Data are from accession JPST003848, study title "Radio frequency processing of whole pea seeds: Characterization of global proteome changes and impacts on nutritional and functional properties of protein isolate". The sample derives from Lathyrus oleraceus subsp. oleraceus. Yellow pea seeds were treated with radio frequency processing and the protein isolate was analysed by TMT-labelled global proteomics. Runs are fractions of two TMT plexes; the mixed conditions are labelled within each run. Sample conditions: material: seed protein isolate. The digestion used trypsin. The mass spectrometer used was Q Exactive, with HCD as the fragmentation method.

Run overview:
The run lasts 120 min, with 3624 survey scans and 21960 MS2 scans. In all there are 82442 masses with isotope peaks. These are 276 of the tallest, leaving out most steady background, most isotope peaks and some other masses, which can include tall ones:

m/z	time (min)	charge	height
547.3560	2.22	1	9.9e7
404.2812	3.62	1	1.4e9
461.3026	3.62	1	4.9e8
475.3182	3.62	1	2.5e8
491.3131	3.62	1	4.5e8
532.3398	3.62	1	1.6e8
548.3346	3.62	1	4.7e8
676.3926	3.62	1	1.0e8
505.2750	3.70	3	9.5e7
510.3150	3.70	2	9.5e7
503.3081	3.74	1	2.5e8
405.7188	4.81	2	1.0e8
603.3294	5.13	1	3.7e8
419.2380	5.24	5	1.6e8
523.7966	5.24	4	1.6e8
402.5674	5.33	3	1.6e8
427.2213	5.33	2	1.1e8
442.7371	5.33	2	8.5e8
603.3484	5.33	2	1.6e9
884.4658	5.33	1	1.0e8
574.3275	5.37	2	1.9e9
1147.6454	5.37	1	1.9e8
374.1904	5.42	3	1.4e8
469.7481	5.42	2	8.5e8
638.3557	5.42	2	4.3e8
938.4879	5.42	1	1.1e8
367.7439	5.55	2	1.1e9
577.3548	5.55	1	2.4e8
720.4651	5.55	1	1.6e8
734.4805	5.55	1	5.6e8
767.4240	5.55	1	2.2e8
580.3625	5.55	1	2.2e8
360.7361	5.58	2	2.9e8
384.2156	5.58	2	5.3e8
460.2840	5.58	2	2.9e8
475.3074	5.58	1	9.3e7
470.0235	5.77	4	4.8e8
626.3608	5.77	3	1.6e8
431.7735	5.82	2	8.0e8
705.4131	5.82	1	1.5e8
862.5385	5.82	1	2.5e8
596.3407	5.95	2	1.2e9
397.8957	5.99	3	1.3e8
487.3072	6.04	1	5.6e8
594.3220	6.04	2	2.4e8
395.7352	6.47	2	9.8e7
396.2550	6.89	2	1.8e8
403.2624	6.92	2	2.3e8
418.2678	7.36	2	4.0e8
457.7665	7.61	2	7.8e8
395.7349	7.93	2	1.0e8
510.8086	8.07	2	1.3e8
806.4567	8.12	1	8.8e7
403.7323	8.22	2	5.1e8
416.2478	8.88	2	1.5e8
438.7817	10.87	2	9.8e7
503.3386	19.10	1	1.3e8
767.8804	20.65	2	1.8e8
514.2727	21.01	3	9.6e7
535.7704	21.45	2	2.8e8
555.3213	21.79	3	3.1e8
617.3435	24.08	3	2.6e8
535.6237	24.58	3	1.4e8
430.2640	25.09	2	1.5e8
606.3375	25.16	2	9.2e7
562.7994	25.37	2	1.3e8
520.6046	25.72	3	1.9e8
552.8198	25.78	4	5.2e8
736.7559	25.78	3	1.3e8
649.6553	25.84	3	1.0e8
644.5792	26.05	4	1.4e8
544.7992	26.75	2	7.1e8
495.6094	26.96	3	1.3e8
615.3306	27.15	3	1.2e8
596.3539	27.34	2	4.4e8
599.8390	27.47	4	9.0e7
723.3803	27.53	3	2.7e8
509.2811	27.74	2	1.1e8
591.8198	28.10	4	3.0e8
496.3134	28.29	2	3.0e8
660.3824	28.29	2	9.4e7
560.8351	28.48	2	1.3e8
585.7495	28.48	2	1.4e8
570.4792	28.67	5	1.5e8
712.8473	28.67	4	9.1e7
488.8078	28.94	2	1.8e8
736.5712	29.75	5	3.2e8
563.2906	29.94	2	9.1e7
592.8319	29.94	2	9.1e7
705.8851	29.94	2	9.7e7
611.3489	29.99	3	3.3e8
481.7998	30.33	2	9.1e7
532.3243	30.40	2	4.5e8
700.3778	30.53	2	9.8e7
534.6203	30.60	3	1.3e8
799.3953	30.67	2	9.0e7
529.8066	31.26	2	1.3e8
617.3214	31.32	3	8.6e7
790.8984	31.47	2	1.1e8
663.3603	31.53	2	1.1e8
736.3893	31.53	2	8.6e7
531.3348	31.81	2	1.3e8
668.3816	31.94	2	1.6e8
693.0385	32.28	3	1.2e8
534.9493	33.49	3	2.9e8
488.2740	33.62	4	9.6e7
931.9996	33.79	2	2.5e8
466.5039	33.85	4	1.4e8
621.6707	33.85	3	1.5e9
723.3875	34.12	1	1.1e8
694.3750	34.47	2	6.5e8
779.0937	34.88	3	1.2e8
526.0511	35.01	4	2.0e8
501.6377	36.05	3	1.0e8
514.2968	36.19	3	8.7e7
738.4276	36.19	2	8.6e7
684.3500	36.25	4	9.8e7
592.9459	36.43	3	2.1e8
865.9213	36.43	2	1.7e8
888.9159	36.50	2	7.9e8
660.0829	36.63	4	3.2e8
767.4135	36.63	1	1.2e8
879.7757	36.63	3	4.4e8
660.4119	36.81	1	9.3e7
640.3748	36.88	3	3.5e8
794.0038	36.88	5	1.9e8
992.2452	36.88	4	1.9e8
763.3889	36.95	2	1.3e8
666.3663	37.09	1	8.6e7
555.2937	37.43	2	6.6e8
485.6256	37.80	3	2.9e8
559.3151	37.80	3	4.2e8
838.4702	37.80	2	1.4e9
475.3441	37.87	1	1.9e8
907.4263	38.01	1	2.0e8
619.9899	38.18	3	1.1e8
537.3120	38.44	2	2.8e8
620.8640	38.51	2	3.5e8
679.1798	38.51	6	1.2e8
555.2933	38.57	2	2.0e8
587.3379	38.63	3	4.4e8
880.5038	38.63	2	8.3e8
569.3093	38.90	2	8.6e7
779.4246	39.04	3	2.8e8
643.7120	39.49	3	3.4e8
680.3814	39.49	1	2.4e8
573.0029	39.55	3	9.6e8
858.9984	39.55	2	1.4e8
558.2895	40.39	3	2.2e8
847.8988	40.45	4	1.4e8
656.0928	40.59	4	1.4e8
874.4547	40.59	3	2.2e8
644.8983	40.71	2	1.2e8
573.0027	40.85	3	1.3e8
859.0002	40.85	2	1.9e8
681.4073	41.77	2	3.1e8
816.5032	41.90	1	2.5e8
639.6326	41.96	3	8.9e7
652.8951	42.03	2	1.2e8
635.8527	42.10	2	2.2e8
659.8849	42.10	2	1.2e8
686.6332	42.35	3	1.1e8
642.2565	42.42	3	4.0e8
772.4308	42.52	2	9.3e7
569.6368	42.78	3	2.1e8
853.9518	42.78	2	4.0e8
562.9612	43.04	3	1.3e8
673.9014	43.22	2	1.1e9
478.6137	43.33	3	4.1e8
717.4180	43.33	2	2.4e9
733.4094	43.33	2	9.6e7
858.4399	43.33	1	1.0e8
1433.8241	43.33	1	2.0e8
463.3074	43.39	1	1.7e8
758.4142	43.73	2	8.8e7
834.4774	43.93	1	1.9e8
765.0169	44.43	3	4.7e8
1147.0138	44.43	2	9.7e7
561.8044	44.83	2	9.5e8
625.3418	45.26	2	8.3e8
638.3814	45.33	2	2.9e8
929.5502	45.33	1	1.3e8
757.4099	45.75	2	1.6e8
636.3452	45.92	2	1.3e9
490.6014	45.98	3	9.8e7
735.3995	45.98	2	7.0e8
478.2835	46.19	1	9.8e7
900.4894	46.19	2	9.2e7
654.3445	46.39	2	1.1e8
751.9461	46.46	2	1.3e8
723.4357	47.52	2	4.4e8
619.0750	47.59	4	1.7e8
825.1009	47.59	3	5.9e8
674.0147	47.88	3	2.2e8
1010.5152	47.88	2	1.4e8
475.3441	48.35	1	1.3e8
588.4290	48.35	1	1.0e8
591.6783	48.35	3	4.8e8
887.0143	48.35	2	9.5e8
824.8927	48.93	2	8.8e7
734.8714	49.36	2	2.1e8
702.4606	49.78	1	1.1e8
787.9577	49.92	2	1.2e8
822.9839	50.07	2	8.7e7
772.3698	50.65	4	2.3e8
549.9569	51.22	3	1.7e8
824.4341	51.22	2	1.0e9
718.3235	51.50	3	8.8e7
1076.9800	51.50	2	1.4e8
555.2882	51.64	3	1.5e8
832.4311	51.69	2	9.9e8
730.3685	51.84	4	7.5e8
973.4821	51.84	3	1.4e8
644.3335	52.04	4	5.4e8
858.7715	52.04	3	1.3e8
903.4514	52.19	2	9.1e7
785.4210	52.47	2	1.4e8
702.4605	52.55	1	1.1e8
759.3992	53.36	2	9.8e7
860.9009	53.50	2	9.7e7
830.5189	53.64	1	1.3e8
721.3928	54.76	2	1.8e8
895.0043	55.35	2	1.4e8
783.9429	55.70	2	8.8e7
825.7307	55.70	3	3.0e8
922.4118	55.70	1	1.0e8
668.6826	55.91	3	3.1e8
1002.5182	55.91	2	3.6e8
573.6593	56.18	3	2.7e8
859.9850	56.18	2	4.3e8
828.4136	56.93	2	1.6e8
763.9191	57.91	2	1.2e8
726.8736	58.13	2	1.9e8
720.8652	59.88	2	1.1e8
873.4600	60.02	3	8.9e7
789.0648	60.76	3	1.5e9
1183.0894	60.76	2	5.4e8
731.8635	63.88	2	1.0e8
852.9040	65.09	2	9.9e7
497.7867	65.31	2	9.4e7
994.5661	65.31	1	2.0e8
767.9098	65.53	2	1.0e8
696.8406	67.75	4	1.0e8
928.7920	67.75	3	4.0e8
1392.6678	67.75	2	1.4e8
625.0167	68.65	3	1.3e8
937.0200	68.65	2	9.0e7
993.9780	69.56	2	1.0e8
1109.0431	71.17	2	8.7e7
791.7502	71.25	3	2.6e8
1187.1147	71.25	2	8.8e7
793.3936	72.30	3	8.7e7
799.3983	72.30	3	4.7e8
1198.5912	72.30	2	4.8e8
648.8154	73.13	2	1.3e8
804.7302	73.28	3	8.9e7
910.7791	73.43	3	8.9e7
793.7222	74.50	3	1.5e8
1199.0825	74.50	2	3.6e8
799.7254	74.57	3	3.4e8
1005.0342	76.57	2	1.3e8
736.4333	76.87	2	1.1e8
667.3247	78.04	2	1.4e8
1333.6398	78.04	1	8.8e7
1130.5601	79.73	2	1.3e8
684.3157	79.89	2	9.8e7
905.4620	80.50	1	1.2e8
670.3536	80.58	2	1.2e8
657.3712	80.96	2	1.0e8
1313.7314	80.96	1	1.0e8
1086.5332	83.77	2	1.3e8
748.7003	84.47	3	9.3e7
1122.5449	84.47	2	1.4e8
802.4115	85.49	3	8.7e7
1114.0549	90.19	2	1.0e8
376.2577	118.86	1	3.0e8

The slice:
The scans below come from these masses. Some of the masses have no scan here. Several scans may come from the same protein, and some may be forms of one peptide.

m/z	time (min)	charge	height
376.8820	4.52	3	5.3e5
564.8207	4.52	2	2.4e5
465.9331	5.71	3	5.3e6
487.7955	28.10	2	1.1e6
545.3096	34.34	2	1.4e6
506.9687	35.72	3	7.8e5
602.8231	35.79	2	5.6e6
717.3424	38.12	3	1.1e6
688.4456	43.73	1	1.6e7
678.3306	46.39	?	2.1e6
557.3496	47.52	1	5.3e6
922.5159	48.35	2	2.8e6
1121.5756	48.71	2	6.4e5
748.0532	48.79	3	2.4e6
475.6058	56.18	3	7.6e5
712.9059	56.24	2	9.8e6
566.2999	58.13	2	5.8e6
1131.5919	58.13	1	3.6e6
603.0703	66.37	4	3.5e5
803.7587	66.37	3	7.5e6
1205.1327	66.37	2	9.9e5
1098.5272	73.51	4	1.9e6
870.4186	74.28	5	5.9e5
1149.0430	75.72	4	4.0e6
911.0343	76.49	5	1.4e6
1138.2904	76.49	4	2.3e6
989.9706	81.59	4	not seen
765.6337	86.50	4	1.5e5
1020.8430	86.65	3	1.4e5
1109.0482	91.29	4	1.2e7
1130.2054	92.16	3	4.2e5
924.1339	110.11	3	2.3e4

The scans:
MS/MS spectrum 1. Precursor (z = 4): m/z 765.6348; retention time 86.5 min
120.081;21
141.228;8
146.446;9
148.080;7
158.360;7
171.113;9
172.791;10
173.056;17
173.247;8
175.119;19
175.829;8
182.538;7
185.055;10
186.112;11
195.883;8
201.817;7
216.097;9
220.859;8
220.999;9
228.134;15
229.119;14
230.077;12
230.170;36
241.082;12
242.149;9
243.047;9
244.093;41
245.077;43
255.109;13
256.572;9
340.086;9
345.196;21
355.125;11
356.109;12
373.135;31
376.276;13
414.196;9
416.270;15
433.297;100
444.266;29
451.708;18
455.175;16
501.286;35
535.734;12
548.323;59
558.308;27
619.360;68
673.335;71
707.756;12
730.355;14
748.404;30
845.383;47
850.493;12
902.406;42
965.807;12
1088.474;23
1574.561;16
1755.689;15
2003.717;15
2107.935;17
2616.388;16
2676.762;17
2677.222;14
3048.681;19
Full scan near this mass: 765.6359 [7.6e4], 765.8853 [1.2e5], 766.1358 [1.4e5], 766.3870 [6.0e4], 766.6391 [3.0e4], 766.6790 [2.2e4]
Fragment annotation:
433.297: y2+
673.335: b5+
619.360: y4+
548.323: y3+
845.383: b7+
245.077: int. DE
902.406: b8+
244.093: int. NE
230.170: cleaved tag
501.286: b3+
373.135: int. NEE
748.404: y5+
444.266: b2+
558.308: b4+
1088.474: b10+
345.196: b1+
173.056: int. GD
228.134: int. LN
416.270: a2+
229.119: int. EV
730.355: b6+
376.276: y1+
230.077: int. GGD
355.125: int. NEE-H2O
242.149: int. LQ
216.097: int. NE-CO
171.113: int. GI
Assignment: [TMT6plex]-DVGGDGDGADELNEEVVGILQEADGK[TMT6plex] [high, 99%]
Source protein: Plant intracellular Ras-group- LRR protein 1 (KIW84_053441, A0A9D4WV31)

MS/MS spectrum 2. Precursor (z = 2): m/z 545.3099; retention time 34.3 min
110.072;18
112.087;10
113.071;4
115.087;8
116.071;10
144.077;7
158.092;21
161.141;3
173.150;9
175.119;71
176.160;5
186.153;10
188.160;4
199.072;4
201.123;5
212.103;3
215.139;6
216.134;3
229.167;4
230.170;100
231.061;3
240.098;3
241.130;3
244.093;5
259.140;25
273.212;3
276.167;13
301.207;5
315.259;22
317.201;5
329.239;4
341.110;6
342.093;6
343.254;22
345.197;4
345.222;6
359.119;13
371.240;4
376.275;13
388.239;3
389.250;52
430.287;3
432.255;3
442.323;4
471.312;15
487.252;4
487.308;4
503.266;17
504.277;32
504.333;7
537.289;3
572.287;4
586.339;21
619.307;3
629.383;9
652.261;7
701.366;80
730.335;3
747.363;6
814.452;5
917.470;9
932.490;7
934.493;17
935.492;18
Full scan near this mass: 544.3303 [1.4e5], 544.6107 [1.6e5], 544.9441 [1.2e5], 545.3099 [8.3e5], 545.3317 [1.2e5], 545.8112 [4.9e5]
Fragment annotation:
230.170: cleaved tag
701.366: b4+
175.119: y1+
389.250: y3+
504.277: y4+
259.140: y2-NH3+
315.259: a1+
343.254: b1+
586.339: b3+
158.092: y1-NH3+
471.312: b2+
359.119: int. QDD
276.167: y2+
112.087: R-NH3 immonium
747.363: y6+
215.139: int. IT
814.452: b5+
244.093: int. QD
371.240: y3-H2O+
487.252: y4-NH3+
730.335: y6-NH3+
231.061: int. DD
619.307: y5+
Assignment: [TMT6plex]-IQDDITR [high, 99%]
Source protein: Ubiquitin carboxyl-terminal hydrolase (KIW84_045938, A0A9D5AXF6)

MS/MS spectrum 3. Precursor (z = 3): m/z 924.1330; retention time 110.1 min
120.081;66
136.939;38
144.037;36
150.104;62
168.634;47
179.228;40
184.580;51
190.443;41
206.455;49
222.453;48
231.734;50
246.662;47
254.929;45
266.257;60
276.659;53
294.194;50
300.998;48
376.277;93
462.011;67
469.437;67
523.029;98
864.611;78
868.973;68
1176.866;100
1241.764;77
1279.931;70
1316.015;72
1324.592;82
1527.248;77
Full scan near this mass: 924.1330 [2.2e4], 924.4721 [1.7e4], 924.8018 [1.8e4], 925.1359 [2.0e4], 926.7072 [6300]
Fragment annotation: nothing assigned
Assignment: none found

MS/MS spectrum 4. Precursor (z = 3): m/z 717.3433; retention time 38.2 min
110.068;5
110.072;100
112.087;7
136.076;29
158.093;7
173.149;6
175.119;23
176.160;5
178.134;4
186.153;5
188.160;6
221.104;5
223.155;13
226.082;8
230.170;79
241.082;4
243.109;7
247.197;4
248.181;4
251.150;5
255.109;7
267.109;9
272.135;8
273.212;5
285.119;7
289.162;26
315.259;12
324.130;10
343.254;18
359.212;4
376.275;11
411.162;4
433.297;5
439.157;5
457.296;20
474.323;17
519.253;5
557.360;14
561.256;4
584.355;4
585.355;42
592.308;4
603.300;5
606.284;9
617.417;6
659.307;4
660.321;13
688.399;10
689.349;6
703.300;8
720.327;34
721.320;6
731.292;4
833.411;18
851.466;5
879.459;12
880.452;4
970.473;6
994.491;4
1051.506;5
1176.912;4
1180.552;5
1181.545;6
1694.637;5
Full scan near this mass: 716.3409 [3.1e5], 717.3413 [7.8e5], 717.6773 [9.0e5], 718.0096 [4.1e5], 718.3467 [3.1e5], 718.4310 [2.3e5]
Fragment annotation:
110.072: H immonium
230.170: cleaved tag
585.355: b3+
720.327: y6+
136.076: Y immonium
289.162: y2+
175.119: y1+
457.296: b2+
343.254: b1+
833.411: y7+
557.360: a3+
223.155: int. HI-CO
315.259: a1+
879.459: b5+
324.130: int. GEH
267.109: int. EH
606.284: y5+
703.300: y6-NH3+
272.135: y2-NH3+
243.109: int. NQ
158.093: y1-NH3+
112.087: R-NH3 immonium
970.473: y8+
439.157: int. N[Deamidated]GEH
1180.552: b8+
851.466: a5+
519.253: y4+
1051.506: b7+
251.150: int. HI
994.491: b6+
659.307: b9++
Assignment: [TMT6plex]-INQMYN[Deamidated]GEHINSTENR [high, 98%]
Source protein: Glucose-6-phosphate isomerase (KIW84_011990, A0A9D5BGG4)

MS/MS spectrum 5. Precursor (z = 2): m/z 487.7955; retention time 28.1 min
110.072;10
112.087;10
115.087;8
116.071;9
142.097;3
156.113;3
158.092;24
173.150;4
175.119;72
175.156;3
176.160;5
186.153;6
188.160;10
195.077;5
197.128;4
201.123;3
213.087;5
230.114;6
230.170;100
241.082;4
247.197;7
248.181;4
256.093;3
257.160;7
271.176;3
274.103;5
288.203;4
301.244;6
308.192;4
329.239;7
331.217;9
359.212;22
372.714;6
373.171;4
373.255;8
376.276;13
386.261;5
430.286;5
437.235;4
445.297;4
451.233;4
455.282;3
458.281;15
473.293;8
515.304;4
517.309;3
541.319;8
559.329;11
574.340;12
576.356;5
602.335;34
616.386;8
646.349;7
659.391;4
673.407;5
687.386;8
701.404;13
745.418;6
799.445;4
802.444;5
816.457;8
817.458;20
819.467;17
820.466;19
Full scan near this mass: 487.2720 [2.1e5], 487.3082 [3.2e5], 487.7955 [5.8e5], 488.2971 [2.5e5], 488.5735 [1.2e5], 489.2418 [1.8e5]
Fragment annotation:
230.170: cleaved tag
175.119: y1+
602.335: b4+
158.092: y1-NH3+
701.404: b5+
574.340: a4+
112.087: R-NH3 immonium
373.255: y3+
473.293: b3+
257.160: y2-NH3+
646.349: y6+
329.239: b1+
301.244: a1+
386.261: b2+
274.103: int. GSE
673.407: a5+
373.171: int. GSEV
445.297: a3+
256.093: int. GSE-H2O
455.282: b3-H2O+
Assignment: [TMT6plex]-VGSEVVR [medium, 70%] / other [very low, 30%]
Source protein: Enoyl reductase (ER) domain-containing protein (KIW84_012628, A0A9D5BI80), if the peptide is right

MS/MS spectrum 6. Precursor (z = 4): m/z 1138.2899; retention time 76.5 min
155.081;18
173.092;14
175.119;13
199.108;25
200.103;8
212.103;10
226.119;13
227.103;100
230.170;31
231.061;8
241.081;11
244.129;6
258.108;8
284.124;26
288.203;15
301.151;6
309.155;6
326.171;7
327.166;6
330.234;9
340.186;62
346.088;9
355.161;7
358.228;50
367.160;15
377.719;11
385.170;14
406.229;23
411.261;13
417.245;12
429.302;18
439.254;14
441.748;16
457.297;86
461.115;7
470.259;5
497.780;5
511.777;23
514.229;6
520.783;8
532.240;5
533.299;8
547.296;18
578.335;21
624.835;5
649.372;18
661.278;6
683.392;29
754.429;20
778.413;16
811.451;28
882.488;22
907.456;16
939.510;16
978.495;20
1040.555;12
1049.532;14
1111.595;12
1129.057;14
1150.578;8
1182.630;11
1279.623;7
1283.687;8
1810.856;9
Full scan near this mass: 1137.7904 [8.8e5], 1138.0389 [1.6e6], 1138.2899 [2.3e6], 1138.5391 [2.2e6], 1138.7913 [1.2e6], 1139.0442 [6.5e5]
Fragment annotation:
227.103: int. PE
457.297: b2+
340.186: int. PEL
358.228: b1+
230.170: cleaved tag
683.392: b4+
811.451: b6+
284.124: int. PGE
199.108: int. PE-CO
882.488: b7+
578.335: y3+
978.495: y7+
754.429: b5+
429.302: a2+
649.372: y4+
155.081: int. PG
778.413: y5+
907.456: y6+
939.510: b8+
1049.532: y8+
439.254: int. VPEL
385.170: int. PGET
173.092: int. TA
226.119: int. TAA-H2O
1111.595: b10+
1040.555: b9+
1182.630: b11+
1810.856: y15+
346.088: int. DDD
330.234: a1+
200.103: int. AQ
231.061: int. DD
1283.687: b12+
1150.578: y9+
258.108: int. QE
355.161: int. PEAG
461.115: int. DDDD
1279.623: y10+
326.171: int. VPE
244.129: int. TAA
301.151: int. TAQ
661.278: int. PGETFE
532.240: int. PGETF
Assignment: [TMT6plex]-QVPEAGAGTAATAQEEDDDDVPELVPGETFETAAEEAK[TMT6plex]DS with an M+2 precursor [fairly high, 95%]
Source protein: a variant or close relative of Nascent polypeptide-associated complex subunit beta (KIW84_074232, A0A9D4ZXR2)

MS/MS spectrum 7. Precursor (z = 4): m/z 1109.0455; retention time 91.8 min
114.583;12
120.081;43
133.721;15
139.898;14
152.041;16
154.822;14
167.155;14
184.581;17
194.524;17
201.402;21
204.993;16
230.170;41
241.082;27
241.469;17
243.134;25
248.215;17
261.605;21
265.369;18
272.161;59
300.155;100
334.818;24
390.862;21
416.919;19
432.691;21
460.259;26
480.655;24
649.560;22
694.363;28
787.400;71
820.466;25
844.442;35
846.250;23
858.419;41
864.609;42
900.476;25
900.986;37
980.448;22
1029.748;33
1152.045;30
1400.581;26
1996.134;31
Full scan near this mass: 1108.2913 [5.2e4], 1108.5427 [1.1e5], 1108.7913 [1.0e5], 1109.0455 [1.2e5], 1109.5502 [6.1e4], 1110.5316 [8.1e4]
Fragment annotation:
300.155: int. GEI
787.400: b10++
120.081: F immonium
858.419: b5+
230.170: cleaved tag
900.986: b12++ M+1
694.363: b8++
460.259: b2+
820.466: y5+
900.476: b12++
243.134: y2-H2O+
Assignment: [TMT6plex]-TEPWDGK[TMT6plex]DGEIIEEDEFSLEELMGEDASSK[TMT6plex]DEL with an M+3 precursor [low, 60%] / other [low, 40%]
Source protein: protein disulfide-isomerase (KIW84_020884, A0A9D4Y8K6), if the peptide is right

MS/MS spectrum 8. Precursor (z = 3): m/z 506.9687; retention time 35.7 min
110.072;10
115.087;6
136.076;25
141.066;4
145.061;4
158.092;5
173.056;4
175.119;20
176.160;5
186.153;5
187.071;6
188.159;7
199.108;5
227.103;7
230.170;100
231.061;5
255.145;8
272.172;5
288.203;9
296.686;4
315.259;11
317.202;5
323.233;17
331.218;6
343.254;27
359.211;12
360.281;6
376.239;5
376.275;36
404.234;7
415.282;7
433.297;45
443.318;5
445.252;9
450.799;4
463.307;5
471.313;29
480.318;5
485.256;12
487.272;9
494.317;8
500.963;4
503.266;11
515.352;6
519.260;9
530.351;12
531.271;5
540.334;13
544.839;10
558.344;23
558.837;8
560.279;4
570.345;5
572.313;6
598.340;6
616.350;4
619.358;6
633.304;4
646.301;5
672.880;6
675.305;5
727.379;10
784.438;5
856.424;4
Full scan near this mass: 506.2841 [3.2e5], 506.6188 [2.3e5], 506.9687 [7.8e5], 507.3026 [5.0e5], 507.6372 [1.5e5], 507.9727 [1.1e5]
Fragment annotation:
230.170: cleaved tag
376.275: y1+
471.313: b2+
343.254: b1+
315.259: a1+
463.307: y2+
443.318: a2+
616.350: y4-H2O+
500.963: precursor-H2O+++
Assignment: [TMT6plex]-IQVVSENGSK[TMT6plex] [very low, 20%] / EEEEK[TMT6plex]LRK[TMT6plex] [very low, 10%] / other [medium, 70%]
The fragments do not clearly separate these candidates.

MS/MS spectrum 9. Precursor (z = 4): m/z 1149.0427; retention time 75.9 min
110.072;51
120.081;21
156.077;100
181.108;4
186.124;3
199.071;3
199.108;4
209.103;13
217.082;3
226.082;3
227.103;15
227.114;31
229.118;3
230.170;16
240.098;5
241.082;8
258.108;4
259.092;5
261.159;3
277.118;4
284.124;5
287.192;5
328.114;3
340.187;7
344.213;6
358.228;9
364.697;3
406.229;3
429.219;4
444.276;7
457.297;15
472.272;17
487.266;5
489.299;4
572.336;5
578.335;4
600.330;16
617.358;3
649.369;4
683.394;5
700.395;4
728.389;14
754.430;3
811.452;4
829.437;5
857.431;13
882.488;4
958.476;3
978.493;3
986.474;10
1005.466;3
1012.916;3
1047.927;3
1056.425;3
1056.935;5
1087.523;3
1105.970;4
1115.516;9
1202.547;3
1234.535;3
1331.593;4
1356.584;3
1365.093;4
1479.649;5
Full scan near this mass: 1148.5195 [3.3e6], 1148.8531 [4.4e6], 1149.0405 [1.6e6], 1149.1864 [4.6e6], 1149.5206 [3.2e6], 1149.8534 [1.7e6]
Fragment annotation:
120.081: F immonium
230.170: cleaved tag
457.297: b2+
358.228: b1+
683.394: b4+
811.452: b6+
578.335: y3+
882.488: b7+
649.369: y4+
978.493: y7+
754.430: b5+
Assignment: [TMT6plex]-QVPEAGAGTATAQEENDDDDVPELVPGETFETAAEEAK[TMT6plex]DS with an M+2 precursor [low, 55%] / other [low, 45%]
Source protein: Nascent polypeptide-associated complex subunit beta (KIW84_074232, A0A9D4ZXR2), if the peptide is right

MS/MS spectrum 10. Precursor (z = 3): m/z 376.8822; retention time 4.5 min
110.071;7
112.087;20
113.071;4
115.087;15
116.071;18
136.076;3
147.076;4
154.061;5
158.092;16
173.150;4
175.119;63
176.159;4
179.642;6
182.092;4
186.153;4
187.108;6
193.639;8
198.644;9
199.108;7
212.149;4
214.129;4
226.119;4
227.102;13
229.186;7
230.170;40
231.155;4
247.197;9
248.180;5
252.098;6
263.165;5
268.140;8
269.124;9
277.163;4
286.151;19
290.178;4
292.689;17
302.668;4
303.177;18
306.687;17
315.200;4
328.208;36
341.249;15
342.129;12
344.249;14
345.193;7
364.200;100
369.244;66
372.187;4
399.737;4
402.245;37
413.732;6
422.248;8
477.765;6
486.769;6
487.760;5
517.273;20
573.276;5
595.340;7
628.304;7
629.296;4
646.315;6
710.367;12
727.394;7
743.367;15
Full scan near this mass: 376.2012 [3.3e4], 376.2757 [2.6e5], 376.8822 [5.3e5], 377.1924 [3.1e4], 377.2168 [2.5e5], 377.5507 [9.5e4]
Fragment annotation:
364.200: b4++
175.119: y1+
230.170: cleaved tag
402.245: y3+
517.273: y4+
112.087: R-NH3 immonium
286.151: y2-NH3+
303.177: y2+
306.687: b3++
158.092: y1-NH3+
743.367: y6+
227.102: int. PE
710.367: b4-NH3+
342.129: int. PED
193.639: b1++
628.304: y5-H2O+
199.108: int. PE-CO
727.394: b4+
595.340: b3-NH3+
413.732: b5++
477.765: b6++
646.315: y5+
372.187: y6++
Assignment: [TMT6plex]-RPEDVQR [high, 99%]
Source protein: Mitochondrial fission 1 protein (KIW84_020528, A0A9D5B7G4)

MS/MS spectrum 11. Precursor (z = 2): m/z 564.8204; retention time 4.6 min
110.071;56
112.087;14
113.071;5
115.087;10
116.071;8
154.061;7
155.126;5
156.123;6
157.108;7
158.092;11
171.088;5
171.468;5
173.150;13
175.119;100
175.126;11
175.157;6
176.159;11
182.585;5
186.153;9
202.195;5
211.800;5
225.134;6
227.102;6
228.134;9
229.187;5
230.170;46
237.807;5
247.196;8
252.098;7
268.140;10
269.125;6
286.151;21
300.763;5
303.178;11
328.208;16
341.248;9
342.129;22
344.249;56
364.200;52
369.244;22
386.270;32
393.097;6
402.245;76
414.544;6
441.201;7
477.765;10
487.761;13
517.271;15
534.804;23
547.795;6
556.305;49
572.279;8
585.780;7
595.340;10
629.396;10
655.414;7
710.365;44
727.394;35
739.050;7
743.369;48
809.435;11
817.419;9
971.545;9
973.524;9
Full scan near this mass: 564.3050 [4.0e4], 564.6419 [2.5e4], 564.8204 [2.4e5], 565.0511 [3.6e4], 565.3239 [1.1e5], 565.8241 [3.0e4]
The same neutral mass as scan 10, in a different charge state and at about the same time. Recurring here: that scan's b4+, b4++, b6++, y1+, y2+, y3+, y4+ and y6+.
Fragment annotation:
175.119: y1+
402.245: y3+
364.200: b4++
556.305: precursor-NH3++
743.369: y6+
230.170: cleaved tag
710.365: b4-NH3+
727.394: b4+
386.270: b1+
342.129: int. PED
286.151: y2-NH3+
517.271: y4+
112.087: R-NH3 immonium
809.435: b5-NH3+
158.092: y1-NH3+
303.178: y2+
477.765: b6++
595.340: b3-NH3+
228.134: int. VQ
157.108: y1-H2O+
441.201: int. PEDV
227.102: int. PE
Assignment: [TMT6plex]-RPEDVQR [fairly high, 95%]
Source protein: Mitochondrial fission 1 protein (KIW84_020528, A0A9D5B7G4)

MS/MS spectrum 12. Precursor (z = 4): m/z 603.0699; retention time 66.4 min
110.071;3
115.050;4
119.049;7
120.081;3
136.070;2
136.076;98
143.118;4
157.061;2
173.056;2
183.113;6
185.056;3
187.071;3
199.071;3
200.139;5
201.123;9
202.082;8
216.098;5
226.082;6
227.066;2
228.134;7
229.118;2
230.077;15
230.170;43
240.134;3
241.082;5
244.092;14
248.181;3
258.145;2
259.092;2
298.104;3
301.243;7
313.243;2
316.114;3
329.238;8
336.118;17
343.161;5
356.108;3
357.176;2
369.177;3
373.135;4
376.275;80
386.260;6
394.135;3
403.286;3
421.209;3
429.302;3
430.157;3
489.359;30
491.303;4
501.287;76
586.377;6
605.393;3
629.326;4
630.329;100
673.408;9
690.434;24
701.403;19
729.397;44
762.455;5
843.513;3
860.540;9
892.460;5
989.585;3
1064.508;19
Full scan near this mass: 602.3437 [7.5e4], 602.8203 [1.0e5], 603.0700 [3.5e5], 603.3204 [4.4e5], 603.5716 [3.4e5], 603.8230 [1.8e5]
Fragment annotation:
630.329: b4+
136.076: Y immonium
376.275: y1+
501.287: b3+
729.397: b5+
230.170: cleaved tag
489.359: y2+
690.434: y4+
701.403: a5+
1064.508: b8+
336.118: int. YGD
244.092: int. NE
201.123: int. LS
860.540: y6+
673.408: y4-NH3+
329.238: b1+
202.082: int. SN
301.243: a1+
228.134: int. IN
386.260: b2+
226.082: int. NE-H2O
586.377: y3-NH3+
183.113: int. LS-H2O
216.098: int. NE-CO
241.082: int. EE-H2O
343.161: int. DIN
892.460: b6+
200.139: int. IN-CO
373.135: int. NEE
430.157: int. NEEG
989.585: y7+
298.104: int. EEG-H2O
187.071: int. EG
843.513: y6-NH3+
316.114: int. EEG
240.134: int. GLS-H2O
173.056: int. GD
259.092: int. EE
258.145: int. GLS
229.118: int. EV
357.176: int. INE
Assignment: [TMT6plex]-VGDEVYGDINEEGLSNLK[TMT6plex] [high, 99%]
Source protein: Enoyl reductase (ER) domain-containing protein (KIW84_012628, A0A9D5BI80)

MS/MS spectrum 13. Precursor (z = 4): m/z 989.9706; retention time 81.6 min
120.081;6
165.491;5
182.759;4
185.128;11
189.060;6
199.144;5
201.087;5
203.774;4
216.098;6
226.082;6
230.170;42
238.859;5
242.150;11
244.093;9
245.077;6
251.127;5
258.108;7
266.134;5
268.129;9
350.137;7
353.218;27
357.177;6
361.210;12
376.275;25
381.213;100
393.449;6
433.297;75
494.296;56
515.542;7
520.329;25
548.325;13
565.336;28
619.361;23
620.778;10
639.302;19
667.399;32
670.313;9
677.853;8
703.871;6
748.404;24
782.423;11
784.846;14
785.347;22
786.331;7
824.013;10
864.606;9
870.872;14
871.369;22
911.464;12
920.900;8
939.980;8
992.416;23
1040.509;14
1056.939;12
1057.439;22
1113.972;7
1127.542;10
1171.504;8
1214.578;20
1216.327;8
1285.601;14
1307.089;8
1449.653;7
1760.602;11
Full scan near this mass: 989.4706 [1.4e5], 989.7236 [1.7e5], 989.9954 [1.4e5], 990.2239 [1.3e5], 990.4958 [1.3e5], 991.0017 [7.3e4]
Fragment annotation:
433.297: y2+
230.170: cleaved tag
376.275: y1+
748.404: y5+
619.361: y4+
992.416: b18++
871.369: b15++ M+1
1057.439: b19++ M+1
785.347: b13++ M+1
639.302: b3+
870.872: b15++
784.846: b13++
548.325: y3+
361.210: b1+
1056.939: b19++
620.778: b9++
244.093: int. AGD
670.313: b10++
357.177: int. ELN
216.098: int. SAG
Assignment: [TMT6plex]-MYDSAGDRDVGGDGDGADELNEEVVGILQEADGK[TMT6plex] with an M+2 precursor [medium, 80%] / [TMT6plex]-MYDSAGDRDVGGDGDGADELN[Deamidated]EEVVGILQEADGK[TMT6plex] with an M+1 precursor [very low, 5%] / other [very low, 15%]
The 1 Da shift has two readings: isotope or deamidation.
Source protein: Plant intracellular Ras-group- LRR protein 1 (KIW84_053441, A0A9D4WV31)

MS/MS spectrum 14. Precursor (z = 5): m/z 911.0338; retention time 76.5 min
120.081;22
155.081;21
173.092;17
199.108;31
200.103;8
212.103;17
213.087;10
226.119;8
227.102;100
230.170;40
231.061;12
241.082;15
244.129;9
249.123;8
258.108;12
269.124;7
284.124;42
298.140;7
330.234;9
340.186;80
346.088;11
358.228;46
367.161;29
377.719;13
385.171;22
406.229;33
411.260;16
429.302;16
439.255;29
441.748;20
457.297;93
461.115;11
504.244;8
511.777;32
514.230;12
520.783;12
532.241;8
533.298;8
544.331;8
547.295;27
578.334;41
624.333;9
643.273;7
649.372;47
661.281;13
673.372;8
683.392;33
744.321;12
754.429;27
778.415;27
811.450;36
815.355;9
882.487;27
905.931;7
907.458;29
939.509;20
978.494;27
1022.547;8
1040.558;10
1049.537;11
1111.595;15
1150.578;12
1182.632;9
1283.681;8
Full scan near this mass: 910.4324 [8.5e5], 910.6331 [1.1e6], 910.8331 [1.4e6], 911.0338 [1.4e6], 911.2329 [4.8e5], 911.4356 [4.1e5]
Fragment annotation:
227.102: int. PE
457.297: b2+
340.186: int. PEL
649.372: y4+
358.228: b1+
284.124: int. PGE
578.334: y3+
230.170: cleaved tag
811.450: b6+
683.392: b4+
199.108: int. PE-CO
907.458: y6+
439.255: int. VPEL
882.487: b7+
754.429: b5+
978.494: y7+
778.415: y5+
385.171: int. PGET
120.081: F immonium
155.081: int. PG
939.509: b8+
173.092: int. TA
429.302: a2+
1111.595: b10+
661.281: int. PGETFE
231.061: int. DD
258.108: int. QE
1150.578: y9+
461.115: int. DDDD
346.088: int. DDD
1049.537: y8+
1040.558: b9+
244.129: int. TAA
1182.632: b11+
330.234: a1+
673.372: int. EAK[TMT6plex]D
200.103: int. AQ
544.331: int. AK[TMT6plex]D
1022.547: b9-H2O+
249.123: int. TF
532.241: int. PGETF
226.119: int. TAA-H2O
1283.681: b12+
905.931: y15++
298.140: int. PEA
Assignment: [TMT6plex]-QVPEAGAGTAATAQEEDDDDVPELVPGETFETAAEEAK[TMT6plex]DS with an M+3 precursor [fairly high, 85%] / other [very low, 15%]
Source protein: a variant or close relative of Nascent polypeptide-associated complex subunit beta (KIW84_074232, A0A9D4ZXR2)

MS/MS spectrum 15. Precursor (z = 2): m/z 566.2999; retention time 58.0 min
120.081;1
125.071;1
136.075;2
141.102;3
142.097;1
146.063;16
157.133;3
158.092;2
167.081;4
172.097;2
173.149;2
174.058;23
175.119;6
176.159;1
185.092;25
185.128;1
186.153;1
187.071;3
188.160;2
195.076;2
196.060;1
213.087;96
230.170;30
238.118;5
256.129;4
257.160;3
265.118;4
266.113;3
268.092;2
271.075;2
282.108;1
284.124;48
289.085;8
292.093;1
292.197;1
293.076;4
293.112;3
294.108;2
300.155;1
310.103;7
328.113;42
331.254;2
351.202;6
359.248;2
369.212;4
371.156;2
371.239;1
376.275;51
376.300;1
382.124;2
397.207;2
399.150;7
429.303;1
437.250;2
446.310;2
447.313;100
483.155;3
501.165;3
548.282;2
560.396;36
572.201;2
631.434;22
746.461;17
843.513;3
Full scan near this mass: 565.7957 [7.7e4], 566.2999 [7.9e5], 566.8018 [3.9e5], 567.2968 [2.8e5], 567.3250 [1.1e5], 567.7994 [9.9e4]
Fragment annotation:
447.313: y2+
213.087: int. DP
376.275: y1+
284.124: int. PDA
328.113: int. DPD
560.396: y3+
230.170: cleaved tag
185.092: int. DP-CO
174.058: b1+
631.434: y4+
746.461: y5+
146.063: a1+
289.085: b2+
399.150: int. DPDA
843.513: y6+
157.133: int. AL-CO
501.165: b4+
483.155: b4-H2O+
187.071: int. DA
271.075: b2-H2O+
397.207: int. PDAL
359.248: y1-NH3+
572.201: b5+
300.155: int. DAL
185.128: int. AL
429.303: y2-H2O+
Assignment: [Acetyl]-MDPDALAK[TMT6plex] [high, 99%]
Source protein: Nuclear transport factor 2B (KIW84_052903, A0A9D4WNU8)

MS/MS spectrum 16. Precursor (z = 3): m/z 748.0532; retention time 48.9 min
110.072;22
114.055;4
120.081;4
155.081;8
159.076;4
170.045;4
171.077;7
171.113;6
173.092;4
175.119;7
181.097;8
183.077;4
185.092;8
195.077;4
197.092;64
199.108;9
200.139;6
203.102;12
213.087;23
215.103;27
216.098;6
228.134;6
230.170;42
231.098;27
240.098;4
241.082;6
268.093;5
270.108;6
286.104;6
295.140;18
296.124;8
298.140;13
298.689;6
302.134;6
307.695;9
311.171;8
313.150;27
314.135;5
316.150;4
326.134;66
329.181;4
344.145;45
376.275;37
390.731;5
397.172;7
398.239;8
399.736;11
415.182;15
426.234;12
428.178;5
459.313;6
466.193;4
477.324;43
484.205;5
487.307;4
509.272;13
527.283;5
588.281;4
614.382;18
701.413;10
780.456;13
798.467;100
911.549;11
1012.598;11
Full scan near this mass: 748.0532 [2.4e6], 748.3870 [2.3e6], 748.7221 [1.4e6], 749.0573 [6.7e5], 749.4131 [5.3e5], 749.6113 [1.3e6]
Fragment annotation:
798.467: y5+
326.134: b3-H2O+
197.092: b2-H2O+
344.145: b3+
477.324: y2+
230.170: cleaved tag
376.275: y1+
313.150: int. PTN
231.098: int. TE
215.103: b2+
213.087: int. DP
110.072: H immonium
295.140: int. PTN-H2O
614.382: y3+
415.182: b4+
780.456: y5-H2O+
203.102: int. TE-CO
426.234: int. PTNI
1012.598: y7+
399.736: y5++
911.549: y6+
701.413: y4+
307.695: y3++
199.108: int. PT
185.092: int. PS
181.097: int. PT-H2O
296.124: int. TDP-H2O
311.171: int. TNI-H2O
397.172: b4-H2O+
298.689: y3-H2O++
302.134: int. TEA
228.134: int. NI
171.113: int. PT-CO
216.098: int. TN
459.313: y2-H2O+
200.139: int. NI-CO
428.178: int. DPTN
484.205: b5-H2O+
527.283: int. PTNIT
390.731: y5-H2O++
314.135: int. TDP
329.181: int. TNI
316.150: a3+
114.055: b1+
159.076: int. AS
Assignment: [Acetyl]-ATEASSTDPTNITIPSHTK[TMT6plex] [high, 99%]
Source protein: Enoyl reductase (ER) domain-containing protein (KIW84_012628, A0A9D5BI80)

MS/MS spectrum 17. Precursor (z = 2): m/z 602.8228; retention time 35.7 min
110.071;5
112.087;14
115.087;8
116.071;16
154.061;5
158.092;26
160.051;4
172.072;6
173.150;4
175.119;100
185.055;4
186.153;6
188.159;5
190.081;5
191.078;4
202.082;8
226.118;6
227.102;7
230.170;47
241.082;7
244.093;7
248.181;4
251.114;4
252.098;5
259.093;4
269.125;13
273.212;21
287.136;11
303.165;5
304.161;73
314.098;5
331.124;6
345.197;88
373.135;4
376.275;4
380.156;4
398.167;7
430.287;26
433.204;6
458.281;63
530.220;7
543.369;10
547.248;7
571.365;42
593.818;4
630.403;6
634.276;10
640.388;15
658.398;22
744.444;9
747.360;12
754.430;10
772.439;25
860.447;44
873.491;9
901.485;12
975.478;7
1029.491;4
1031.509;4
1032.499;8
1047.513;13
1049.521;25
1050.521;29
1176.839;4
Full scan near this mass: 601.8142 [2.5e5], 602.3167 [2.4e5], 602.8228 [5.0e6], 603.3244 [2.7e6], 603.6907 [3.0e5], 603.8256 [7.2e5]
Fragment annotation:
175.119: y1+
345.197: b1+
304.161: y2+
458.281: b2+
230.170: cleaved tag
860.447: y7+
571.365: b3+
430.287: a2+
158.092: y1-NH3+
772.439: b5+
658.398: b4+
640.388: b4-H2O+
112.087: R-NH3 immonium
901.485: b6+
747.360: y6+
287.136: y2-NH3+
754.430: b5-H2O+
634.276: y5+
543.369: a3+
873.491: a6+
744.444: a5+
202.082: int. SN
244.093: int. NE
241.082: int. EE-H2O
547.248: y4+
530.220: y4-NH3+
331.124: int. SNE
433.204: y3+
630.403: a4+
259.093: int. EE
373.135: int. NEE
593.818: precursor-H2O++
Assignment: [TMT6plex]-DLLSNEER [high, 99%]
Source protein: Glucose-6-phosphate isomerase (KIW84_011990, A0A9D5BGG4)

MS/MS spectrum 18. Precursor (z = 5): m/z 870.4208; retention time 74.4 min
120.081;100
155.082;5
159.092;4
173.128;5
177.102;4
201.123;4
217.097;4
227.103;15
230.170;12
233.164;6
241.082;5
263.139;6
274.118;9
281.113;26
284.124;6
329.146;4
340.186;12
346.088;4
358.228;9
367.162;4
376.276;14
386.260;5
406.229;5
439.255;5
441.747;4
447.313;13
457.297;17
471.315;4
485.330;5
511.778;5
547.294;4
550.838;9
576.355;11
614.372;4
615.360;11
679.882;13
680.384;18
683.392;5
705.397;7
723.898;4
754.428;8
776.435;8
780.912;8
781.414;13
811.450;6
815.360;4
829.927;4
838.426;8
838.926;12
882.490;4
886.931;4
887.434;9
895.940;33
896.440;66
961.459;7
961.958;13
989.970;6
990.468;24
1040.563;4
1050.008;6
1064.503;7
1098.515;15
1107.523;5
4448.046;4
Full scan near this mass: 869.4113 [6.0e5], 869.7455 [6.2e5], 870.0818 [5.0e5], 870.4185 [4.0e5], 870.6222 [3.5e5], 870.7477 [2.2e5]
Fragment annotation:
120.081: F immonium
457.297: b2+
376.276: y1+
447.313: y2+
230.170: cleaved tag
340.186: int. PEL
576.355: y3+
358.228: b1+
776.435: y5+
754.428: b5+
705.397: y4+
284.124: int. PGE
811.450: b6+
683.392: b4+
439.255: int. VPEL
329.146: int. AQE
882.490: b7+
346.088: int. DDD
1040.563: b9+
Assignment: [TMT6plex]-QVPEAGAGTAATAQEEDDDDVPELVPGETFETAAEEAK[TMT6plex] with an M+2 precursor [fairly high, 85%] / [TMT6plex]-QVPEAGAGTAATAQ[Deamidated]EEDDDDVPELVPGETFETAAEEAK[TMT6plex] with an M+1 precursor [very low, 5%]
The 1 Da shift has two readings: isotope or deamidation.
Source protein: a variant or close relative of Nascent polypeptide-associated complex subunit beta (KIW84_074232, A0A9D4ZXR2)

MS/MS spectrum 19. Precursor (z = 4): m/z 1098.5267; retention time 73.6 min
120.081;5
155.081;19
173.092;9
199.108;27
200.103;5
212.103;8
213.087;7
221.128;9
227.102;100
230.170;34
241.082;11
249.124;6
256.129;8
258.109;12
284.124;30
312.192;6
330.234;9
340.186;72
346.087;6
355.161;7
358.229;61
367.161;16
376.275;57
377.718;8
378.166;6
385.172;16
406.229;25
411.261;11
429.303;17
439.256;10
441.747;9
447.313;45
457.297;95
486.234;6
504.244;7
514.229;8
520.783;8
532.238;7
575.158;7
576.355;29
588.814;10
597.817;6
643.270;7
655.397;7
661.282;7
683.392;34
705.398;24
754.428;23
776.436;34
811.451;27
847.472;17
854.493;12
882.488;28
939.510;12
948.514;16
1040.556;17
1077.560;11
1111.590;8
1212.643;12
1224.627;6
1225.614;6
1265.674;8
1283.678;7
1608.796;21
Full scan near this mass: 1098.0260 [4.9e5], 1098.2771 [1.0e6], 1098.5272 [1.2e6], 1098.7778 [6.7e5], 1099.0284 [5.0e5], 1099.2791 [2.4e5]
Fragment annotation:
227.102: int. PE
457.297: b2+
340.186: int. PEL
358.229: b1+
376.275: y1+
447.313: y2+
230.170: cleaved tag
683.392: b4+
776.436: y5+
284.124: int. PGE
576.355: y3+
882.488: b7+
199.108: int. PE-CO
811.451: b6+
705.398: y4+
754.428: b5+
1608.796: y13+
155.081: int. PG
429.303: a2+
847.472: y6+
1040.556: b9+
385.172: int. PGET
948.514: y7+
854.493: a7+
1212.643: b11+
939.510: b8+
258.109: int. QE
1077.560: y8+
439.256: int. VPEL
330.234: a1+
173.092: int. TA
221.128: int. TF-CO
1111.590: b10+
1265.674: b12-H2O+
661.282: int. PGETFE
1283.678: b12+
532.238: int. PGETF
655.397: a4+
355.161: int. PEAG
346.087: int. DDD
249.124: int. TF
378.166: int. ETF
1224.627: y9+
120.081: F immonium
200.103: int. AQ
Assignment: [TMT6plex]-QVPEAGAGTATAQEENDDDDVPELVPGETFETAAEEAK[TMT6plex] with an M+2 precursor [fairly high, 90%] / [TMT6plex]-QVPEAGAGTATAQEEN[Deamidated]DDDDVPELVPGETFETAAEEAK[TMT6plex] with an M+1 precursor [very low, 5%]
The 1 Da shift has two readings: isotope or deamidation.
Source protein: Nascent polypeptide-associated complex subunit beta (KIW84_074232, A0A9D4ZXR2)

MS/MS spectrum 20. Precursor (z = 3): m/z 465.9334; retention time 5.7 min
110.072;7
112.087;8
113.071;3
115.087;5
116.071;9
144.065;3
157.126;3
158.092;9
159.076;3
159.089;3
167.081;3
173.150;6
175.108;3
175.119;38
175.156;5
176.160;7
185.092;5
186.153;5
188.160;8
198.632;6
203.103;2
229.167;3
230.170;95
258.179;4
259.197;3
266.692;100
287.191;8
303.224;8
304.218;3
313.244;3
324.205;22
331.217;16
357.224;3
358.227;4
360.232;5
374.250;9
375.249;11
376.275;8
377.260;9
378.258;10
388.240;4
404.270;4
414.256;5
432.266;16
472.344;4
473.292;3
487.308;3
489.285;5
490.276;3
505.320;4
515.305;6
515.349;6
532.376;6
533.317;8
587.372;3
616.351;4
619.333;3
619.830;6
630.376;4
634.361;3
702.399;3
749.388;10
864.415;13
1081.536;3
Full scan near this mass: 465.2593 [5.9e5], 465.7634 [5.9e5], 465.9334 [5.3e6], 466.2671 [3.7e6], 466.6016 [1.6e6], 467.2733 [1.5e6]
Fragment annotation:
266.692: y2++
230.170: cleaved tag
175.119: y1+
324.205: y3++
432.266: b2+
331.217: b1+
864.415: b6+
749.388: b5+
158.092: y1-NH3+
533.317: b3+
303.224: a1+
112.087: R-NH3 immonium
532.376: y2+
515.349: y2-NH3+
515.305: b3-H2O+
185.092: int. TT-H2O
414.256: b2-H2O+
630.376: y3-NH3+
505.320: a3+
258.179: y2-NH3++
616.351: b4-H2O+
404.270: a2+
634.361: b4+
175.108: int. TT-CO
473.292: int. DK[TMT6plex]
203.103: int. TT
Assignment: [TMT6plex]-TTTTDDK[TMT6plex]R [high, 99%]
Source protein: Nascent polypeptide-associated complex subunit beta (KIW84_074232, A0A9D4ZXR2)

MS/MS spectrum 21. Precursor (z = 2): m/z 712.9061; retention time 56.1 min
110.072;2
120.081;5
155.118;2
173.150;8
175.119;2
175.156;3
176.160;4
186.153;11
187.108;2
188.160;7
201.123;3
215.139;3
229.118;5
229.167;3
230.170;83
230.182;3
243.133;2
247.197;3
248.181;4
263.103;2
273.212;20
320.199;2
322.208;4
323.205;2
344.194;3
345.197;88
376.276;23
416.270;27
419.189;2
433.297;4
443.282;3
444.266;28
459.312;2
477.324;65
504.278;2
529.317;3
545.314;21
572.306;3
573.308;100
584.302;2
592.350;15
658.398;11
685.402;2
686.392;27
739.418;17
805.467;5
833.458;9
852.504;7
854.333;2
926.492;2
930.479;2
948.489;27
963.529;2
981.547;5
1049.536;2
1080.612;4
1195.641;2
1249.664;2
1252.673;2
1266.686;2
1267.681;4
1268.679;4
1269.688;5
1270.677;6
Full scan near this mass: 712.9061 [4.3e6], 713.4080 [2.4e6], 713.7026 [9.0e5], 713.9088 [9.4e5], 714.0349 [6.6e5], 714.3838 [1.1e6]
Fragment annotation:
573.308: b3+
345.197: b1+
230.170: cleaved tag
686.392: b4+
376.276: y1+
545.314: a3+
739.418: y4+
592.350: y3+
658.398: a4+
833.458: b5+
852.504: y5+
229.118: int. ID
120.081: F immonium
805.467: a5+
1080.612: y7+
201.123: int. ID-CO
1049.536: b7+
Assignment: [TMT6plex]-DIDLFESK[TMT6plex] [fairly high, 95%]
Source protein: C2H2-type domain-containing protein (KIW84_011028, A0A9D4YMH2)

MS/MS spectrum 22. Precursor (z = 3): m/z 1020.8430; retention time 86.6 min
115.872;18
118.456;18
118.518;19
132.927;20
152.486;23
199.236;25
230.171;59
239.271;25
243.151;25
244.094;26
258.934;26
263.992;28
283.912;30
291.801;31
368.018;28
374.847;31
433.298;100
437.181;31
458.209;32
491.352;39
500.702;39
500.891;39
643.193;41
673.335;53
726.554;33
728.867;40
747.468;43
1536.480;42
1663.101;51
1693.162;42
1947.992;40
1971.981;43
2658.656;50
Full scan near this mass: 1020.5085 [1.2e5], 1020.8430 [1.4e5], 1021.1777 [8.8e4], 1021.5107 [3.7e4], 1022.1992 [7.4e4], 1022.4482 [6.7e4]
Fragment annotation:
433.298: y2+
230.171: cleaved tag
673.335: b5+
Assignment: [TMT6plex]-DVGGDGDGADELNEEVVGILQEADGK[TMT6plex] with an M+1 precursor [low, 60%] / other [low, 40%]
Source protein: Plant intracellular Ras-group- LRR protein 1 (KIW84_053441, A0A9D4WV31), if the peptide is right

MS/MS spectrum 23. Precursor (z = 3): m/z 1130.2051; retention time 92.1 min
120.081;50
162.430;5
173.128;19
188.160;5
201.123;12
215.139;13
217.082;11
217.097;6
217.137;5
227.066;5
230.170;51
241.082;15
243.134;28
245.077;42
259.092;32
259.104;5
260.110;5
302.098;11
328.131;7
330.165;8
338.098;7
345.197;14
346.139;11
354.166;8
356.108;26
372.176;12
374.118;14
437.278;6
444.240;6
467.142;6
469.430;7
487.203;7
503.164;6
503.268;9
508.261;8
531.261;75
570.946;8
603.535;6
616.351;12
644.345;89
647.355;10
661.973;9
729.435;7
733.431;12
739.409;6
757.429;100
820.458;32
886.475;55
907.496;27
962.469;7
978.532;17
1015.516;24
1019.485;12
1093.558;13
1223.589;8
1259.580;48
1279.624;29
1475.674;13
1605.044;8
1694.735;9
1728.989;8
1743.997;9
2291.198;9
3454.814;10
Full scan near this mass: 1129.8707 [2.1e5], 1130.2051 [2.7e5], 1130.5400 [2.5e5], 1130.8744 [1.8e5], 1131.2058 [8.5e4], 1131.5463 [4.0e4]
Fragment annotation:
757.429: b5+
644.345: b4+
531.261: b3+
886.475: b6+
230.170: cleaved tag
120.081: F immonium
1259.580: b9+
245.077: int. ED
820.458: y5+
259.092: int. EE
1279.624: y10+
243.134: y2-H2O+
907.496: y6+
356.108: int. EED-H2O
1015.516: b7+
173.128: int. SL-CO
978.532: y7+
241.082: int. EE-H2O
345.197: b1+
374.118: int. EED
1475.674: b11-H2O+
1093.558: y8+
616.351: a4+
201.123: int. SL
733.431: y4+
372.176: int. IEE
217.082: int. ED-CO
302.098: int. GED
647.355: int. SSK[TMT6plex]D
503.268: a3+
330.165: int. SLE
354.166: int. IEE-H2O
729.435: a5+
487.203: int. IEED
503.164: int. EEDE
227.066: int. ED-H2O
Assignment: [TMT6plex]-DGEIIEEDEFSLEELMGEDASSK[TMT6plex]DEL with an M+1 precursor [high, 99%]
Source protein: protein disulfide-isomerase (KIW84_020884, A0A9D4Y8K6)

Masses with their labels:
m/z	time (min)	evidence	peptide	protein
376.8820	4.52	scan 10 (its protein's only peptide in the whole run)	[TMT6plex]-RPEDVQR	Mitochondrial fission 1 protein (A0A9D5B7G4) (rests on one peptide)
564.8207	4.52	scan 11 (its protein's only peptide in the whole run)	[TMT6plex]-RPEDVQR	Mitochondrial fission 1 protein (A0A9D5B7G4) (rests on one peptide)
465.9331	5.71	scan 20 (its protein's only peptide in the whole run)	[TMT6plex]-TTTTDDK[TMT6plex]R	Nascent polypeptide-associated complex subunit beta (A0A9D4ZXR2) (rests on one peptide)
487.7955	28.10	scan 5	[TMT6plex]-VGSEVVR (uncertain)	Enoyl reductase (ER) domain-containing protein (A0A9D5BI80), if the peptide is right
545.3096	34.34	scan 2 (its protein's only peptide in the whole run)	[TMT6plex]-IQDDITR	Ubiquitin carboxyl-terminal hydrolase (A0A9D5AXF6) (rests on one peptide)
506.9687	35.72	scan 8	[TMT6plex]-IQVVSENGSK[TMT6plex] (only a guess)	-
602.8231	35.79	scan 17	[TMT6plex]-DLLSNEER	Glucose-6-phosphate isomerase (A0A9D5BGG4)
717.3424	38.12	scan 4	[TMT6plex]-INQMYN[Deamidated]GEHINSTENR	Glucose-6-phosphate isomerase (A0A9D5BGG4)
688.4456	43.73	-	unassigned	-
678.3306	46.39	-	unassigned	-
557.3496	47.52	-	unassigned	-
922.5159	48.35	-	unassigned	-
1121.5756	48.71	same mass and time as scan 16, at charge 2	[Acetyl]-ATEASSTDPTNITIPSHTK[TMT6plex]	Enoyl reductase (ER) domain-containing protein (A0A9D5BI80)
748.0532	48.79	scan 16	[Acetyl]-ATEASSTDPTNITIPSHTK[TMT6plex]	Enoyl reductase (ER) domain-containing protein (A0A9D5BI80)
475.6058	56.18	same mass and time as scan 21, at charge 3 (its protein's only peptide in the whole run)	[TMT6plex]-DIDLFESK[TMT6plex]	C2H2-type domain-containing protein (A0A9D4YMH2) (rests on one peptide)
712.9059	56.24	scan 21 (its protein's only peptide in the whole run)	[TMT6plex]-DIDLFESK[TMT6plex]	C2H2-type domain-containing protein (A0A9D4YMH2) (rests on one peptide)
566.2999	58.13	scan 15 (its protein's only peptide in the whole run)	[Acetyl]-MDPDALAK[TMT6plex]	Nuclear transport factor 2B (A0A9D4WNU8) (rests on one peptide)
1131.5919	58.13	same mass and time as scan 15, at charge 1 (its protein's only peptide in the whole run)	[Acetyl]-MDPDALAK[TMT6plex]	Nuclear transport factor 2B (A0A9D4WNU8) (rests on one peptide)
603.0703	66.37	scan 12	[TMT6plex]-VGDEVYGDINEEGLSNLK[TMT6plex]	Enoyl reductase (ER) domain-containing protein (A0A9D5BI80)
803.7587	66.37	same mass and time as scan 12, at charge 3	[TMT6plex]-VGDEVYGDINEEGLSNLK[TMT6plex]	Enoyl reductase (ER) domain-containing protein (A0A9D5BI80)
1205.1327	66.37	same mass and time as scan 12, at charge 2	[TMT6plex]-VGDEVYGDINEEGLSNLK[TMT6plex]	Enoyl reductase (ER) domain-containing protein (A0A9D5BI80)
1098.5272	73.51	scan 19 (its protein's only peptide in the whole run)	[TMT6plex]-QVPEAGAGTATAQEENDDDDVPELVPGETFETAAEEAK[TMT6plex] with an M+2 precursor	Nascent polypeptide-associated complex subunit beta (A0A9D4ZXR2) (rests on one peptide)
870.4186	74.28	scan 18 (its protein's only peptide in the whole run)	[TMT6plex]-QVPEAGAGTAATAQEEDDDDVPELVPGETFETAAEEAK[TMT6plex] with an M+2 precursor	a variant or close relative of Nascent polypeptide-associated complex subunit beta (A0A9D4ZXR2) (rests on one peptide)
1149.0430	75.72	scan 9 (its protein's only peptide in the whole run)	[TMT6plex]-QVPEAGAGTATAQEENDDDDVPELVPGETFETAAEEAK[TMT6plex]DS with an M+2 precursor (uncertain)	Nascent polypeptide-associated complex subunit beta (A0A9D4ZXR2), if the peptide is right (rests on one peptide)
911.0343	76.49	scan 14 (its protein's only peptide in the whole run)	[TMT6plex]-QVPEAGAGTAATAQEEDDDDVPELVPGETFETAAEEAK[TMT6plex]DS with an M+3 precursor	a variant or close relative of Nascent polypeptide-associated complex subunit beta (A0A9D4ZXR2) (rests on one peptide)
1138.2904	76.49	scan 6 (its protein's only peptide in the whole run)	[TMT6plex]-QVPEAGAGTAATAQEEDDDDVPELVPGETFETAAEEAK[TMT6plex]DS with an M+2 precursor	a variant or close relative of Nascent polypeptide-associated complex subunit beta (A0A9D4ZXR2) (rests on one peptide)
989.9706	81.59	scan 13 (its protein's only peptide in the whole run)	[TMT6plex]-MYDSAGDRDVGGDGDGADELNEEVVGILQEADGK[TMT6plex] with an M+2 precursor (uncertain)	Plant intracellular Ras-group- LRR protein 1 (A0A9D4WV31) (rests on one peptide)
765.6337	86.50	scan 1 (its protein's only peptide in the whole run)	[TMT6plex]-DVGGDGDGADELNEEVVGILQEADGK[TMT6plex]	Plant intracellular Ras-group- LRR protein 1 (A0A9D4WV31) (rests on one peptide)
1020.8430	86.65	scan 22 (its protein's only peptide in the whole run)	[TMT6plex]-DVGGDGDGADELNEEVVGILQEADGK[TMT6plex] with an M+1 precursor (uncertain)	Plant intracellular Ras-group- LRR protein 1 (A0A9D4WV31), if the peptide is right (rests on one peptide)
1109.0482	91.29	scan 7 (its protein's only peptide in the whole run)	[TMT6plex]-TEPWDGK[TMT6plex]DGEIIEEDEFSLEELMGEDASSK[TMT6plex]DEL with an M+3 precursor (uncertain)	protein disulfide-isomerase (A0A9D4Y8K6), if the peptide is right (rests on one peptide)
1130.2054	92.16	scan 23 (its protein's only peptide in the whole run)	[TMT6plex]-DGEIIEEDEFSLEELMGEDASSK[TMT6plex]DEL with an M+1 precursor	protein disulfide-isomerase (A0A9D4Y8K6) (rests on one peptide)
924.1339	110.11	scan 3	unassigned	-

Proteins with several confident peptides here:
- Scans 1 and 13: 2 peptides of Plant intracellular Ras-group- LRR protein 1 (KIW84_053441, A0A9D4WV31). These scans cover residues 180-213 of its 522 residues. Scan 22 may belong here too.
- Scans 4 and 17: 2 peptides of Glucose-6-phosphate isomerase (KIW84_011990, A0A9D5BGG4). These scans cover residues 30-37 and 78-93 of its 568 residues.
- Scans 6, 14, 18, 19 and 20: 4 peptides of Nascent polypeptide-associated complex subunit beta (KIW84_074232, A0A9D4ZXR2) or of its close relatives. Scan 9 may belong here too.
- Scans 12 and 16: 2 peptides of Enoyl reductase (ER) domain-containing protein (KIW84_012628, A0A9D5BI80). These scans cover residues 2-20 and 102-119 of its 328 residues. Scan 5 may belong here too.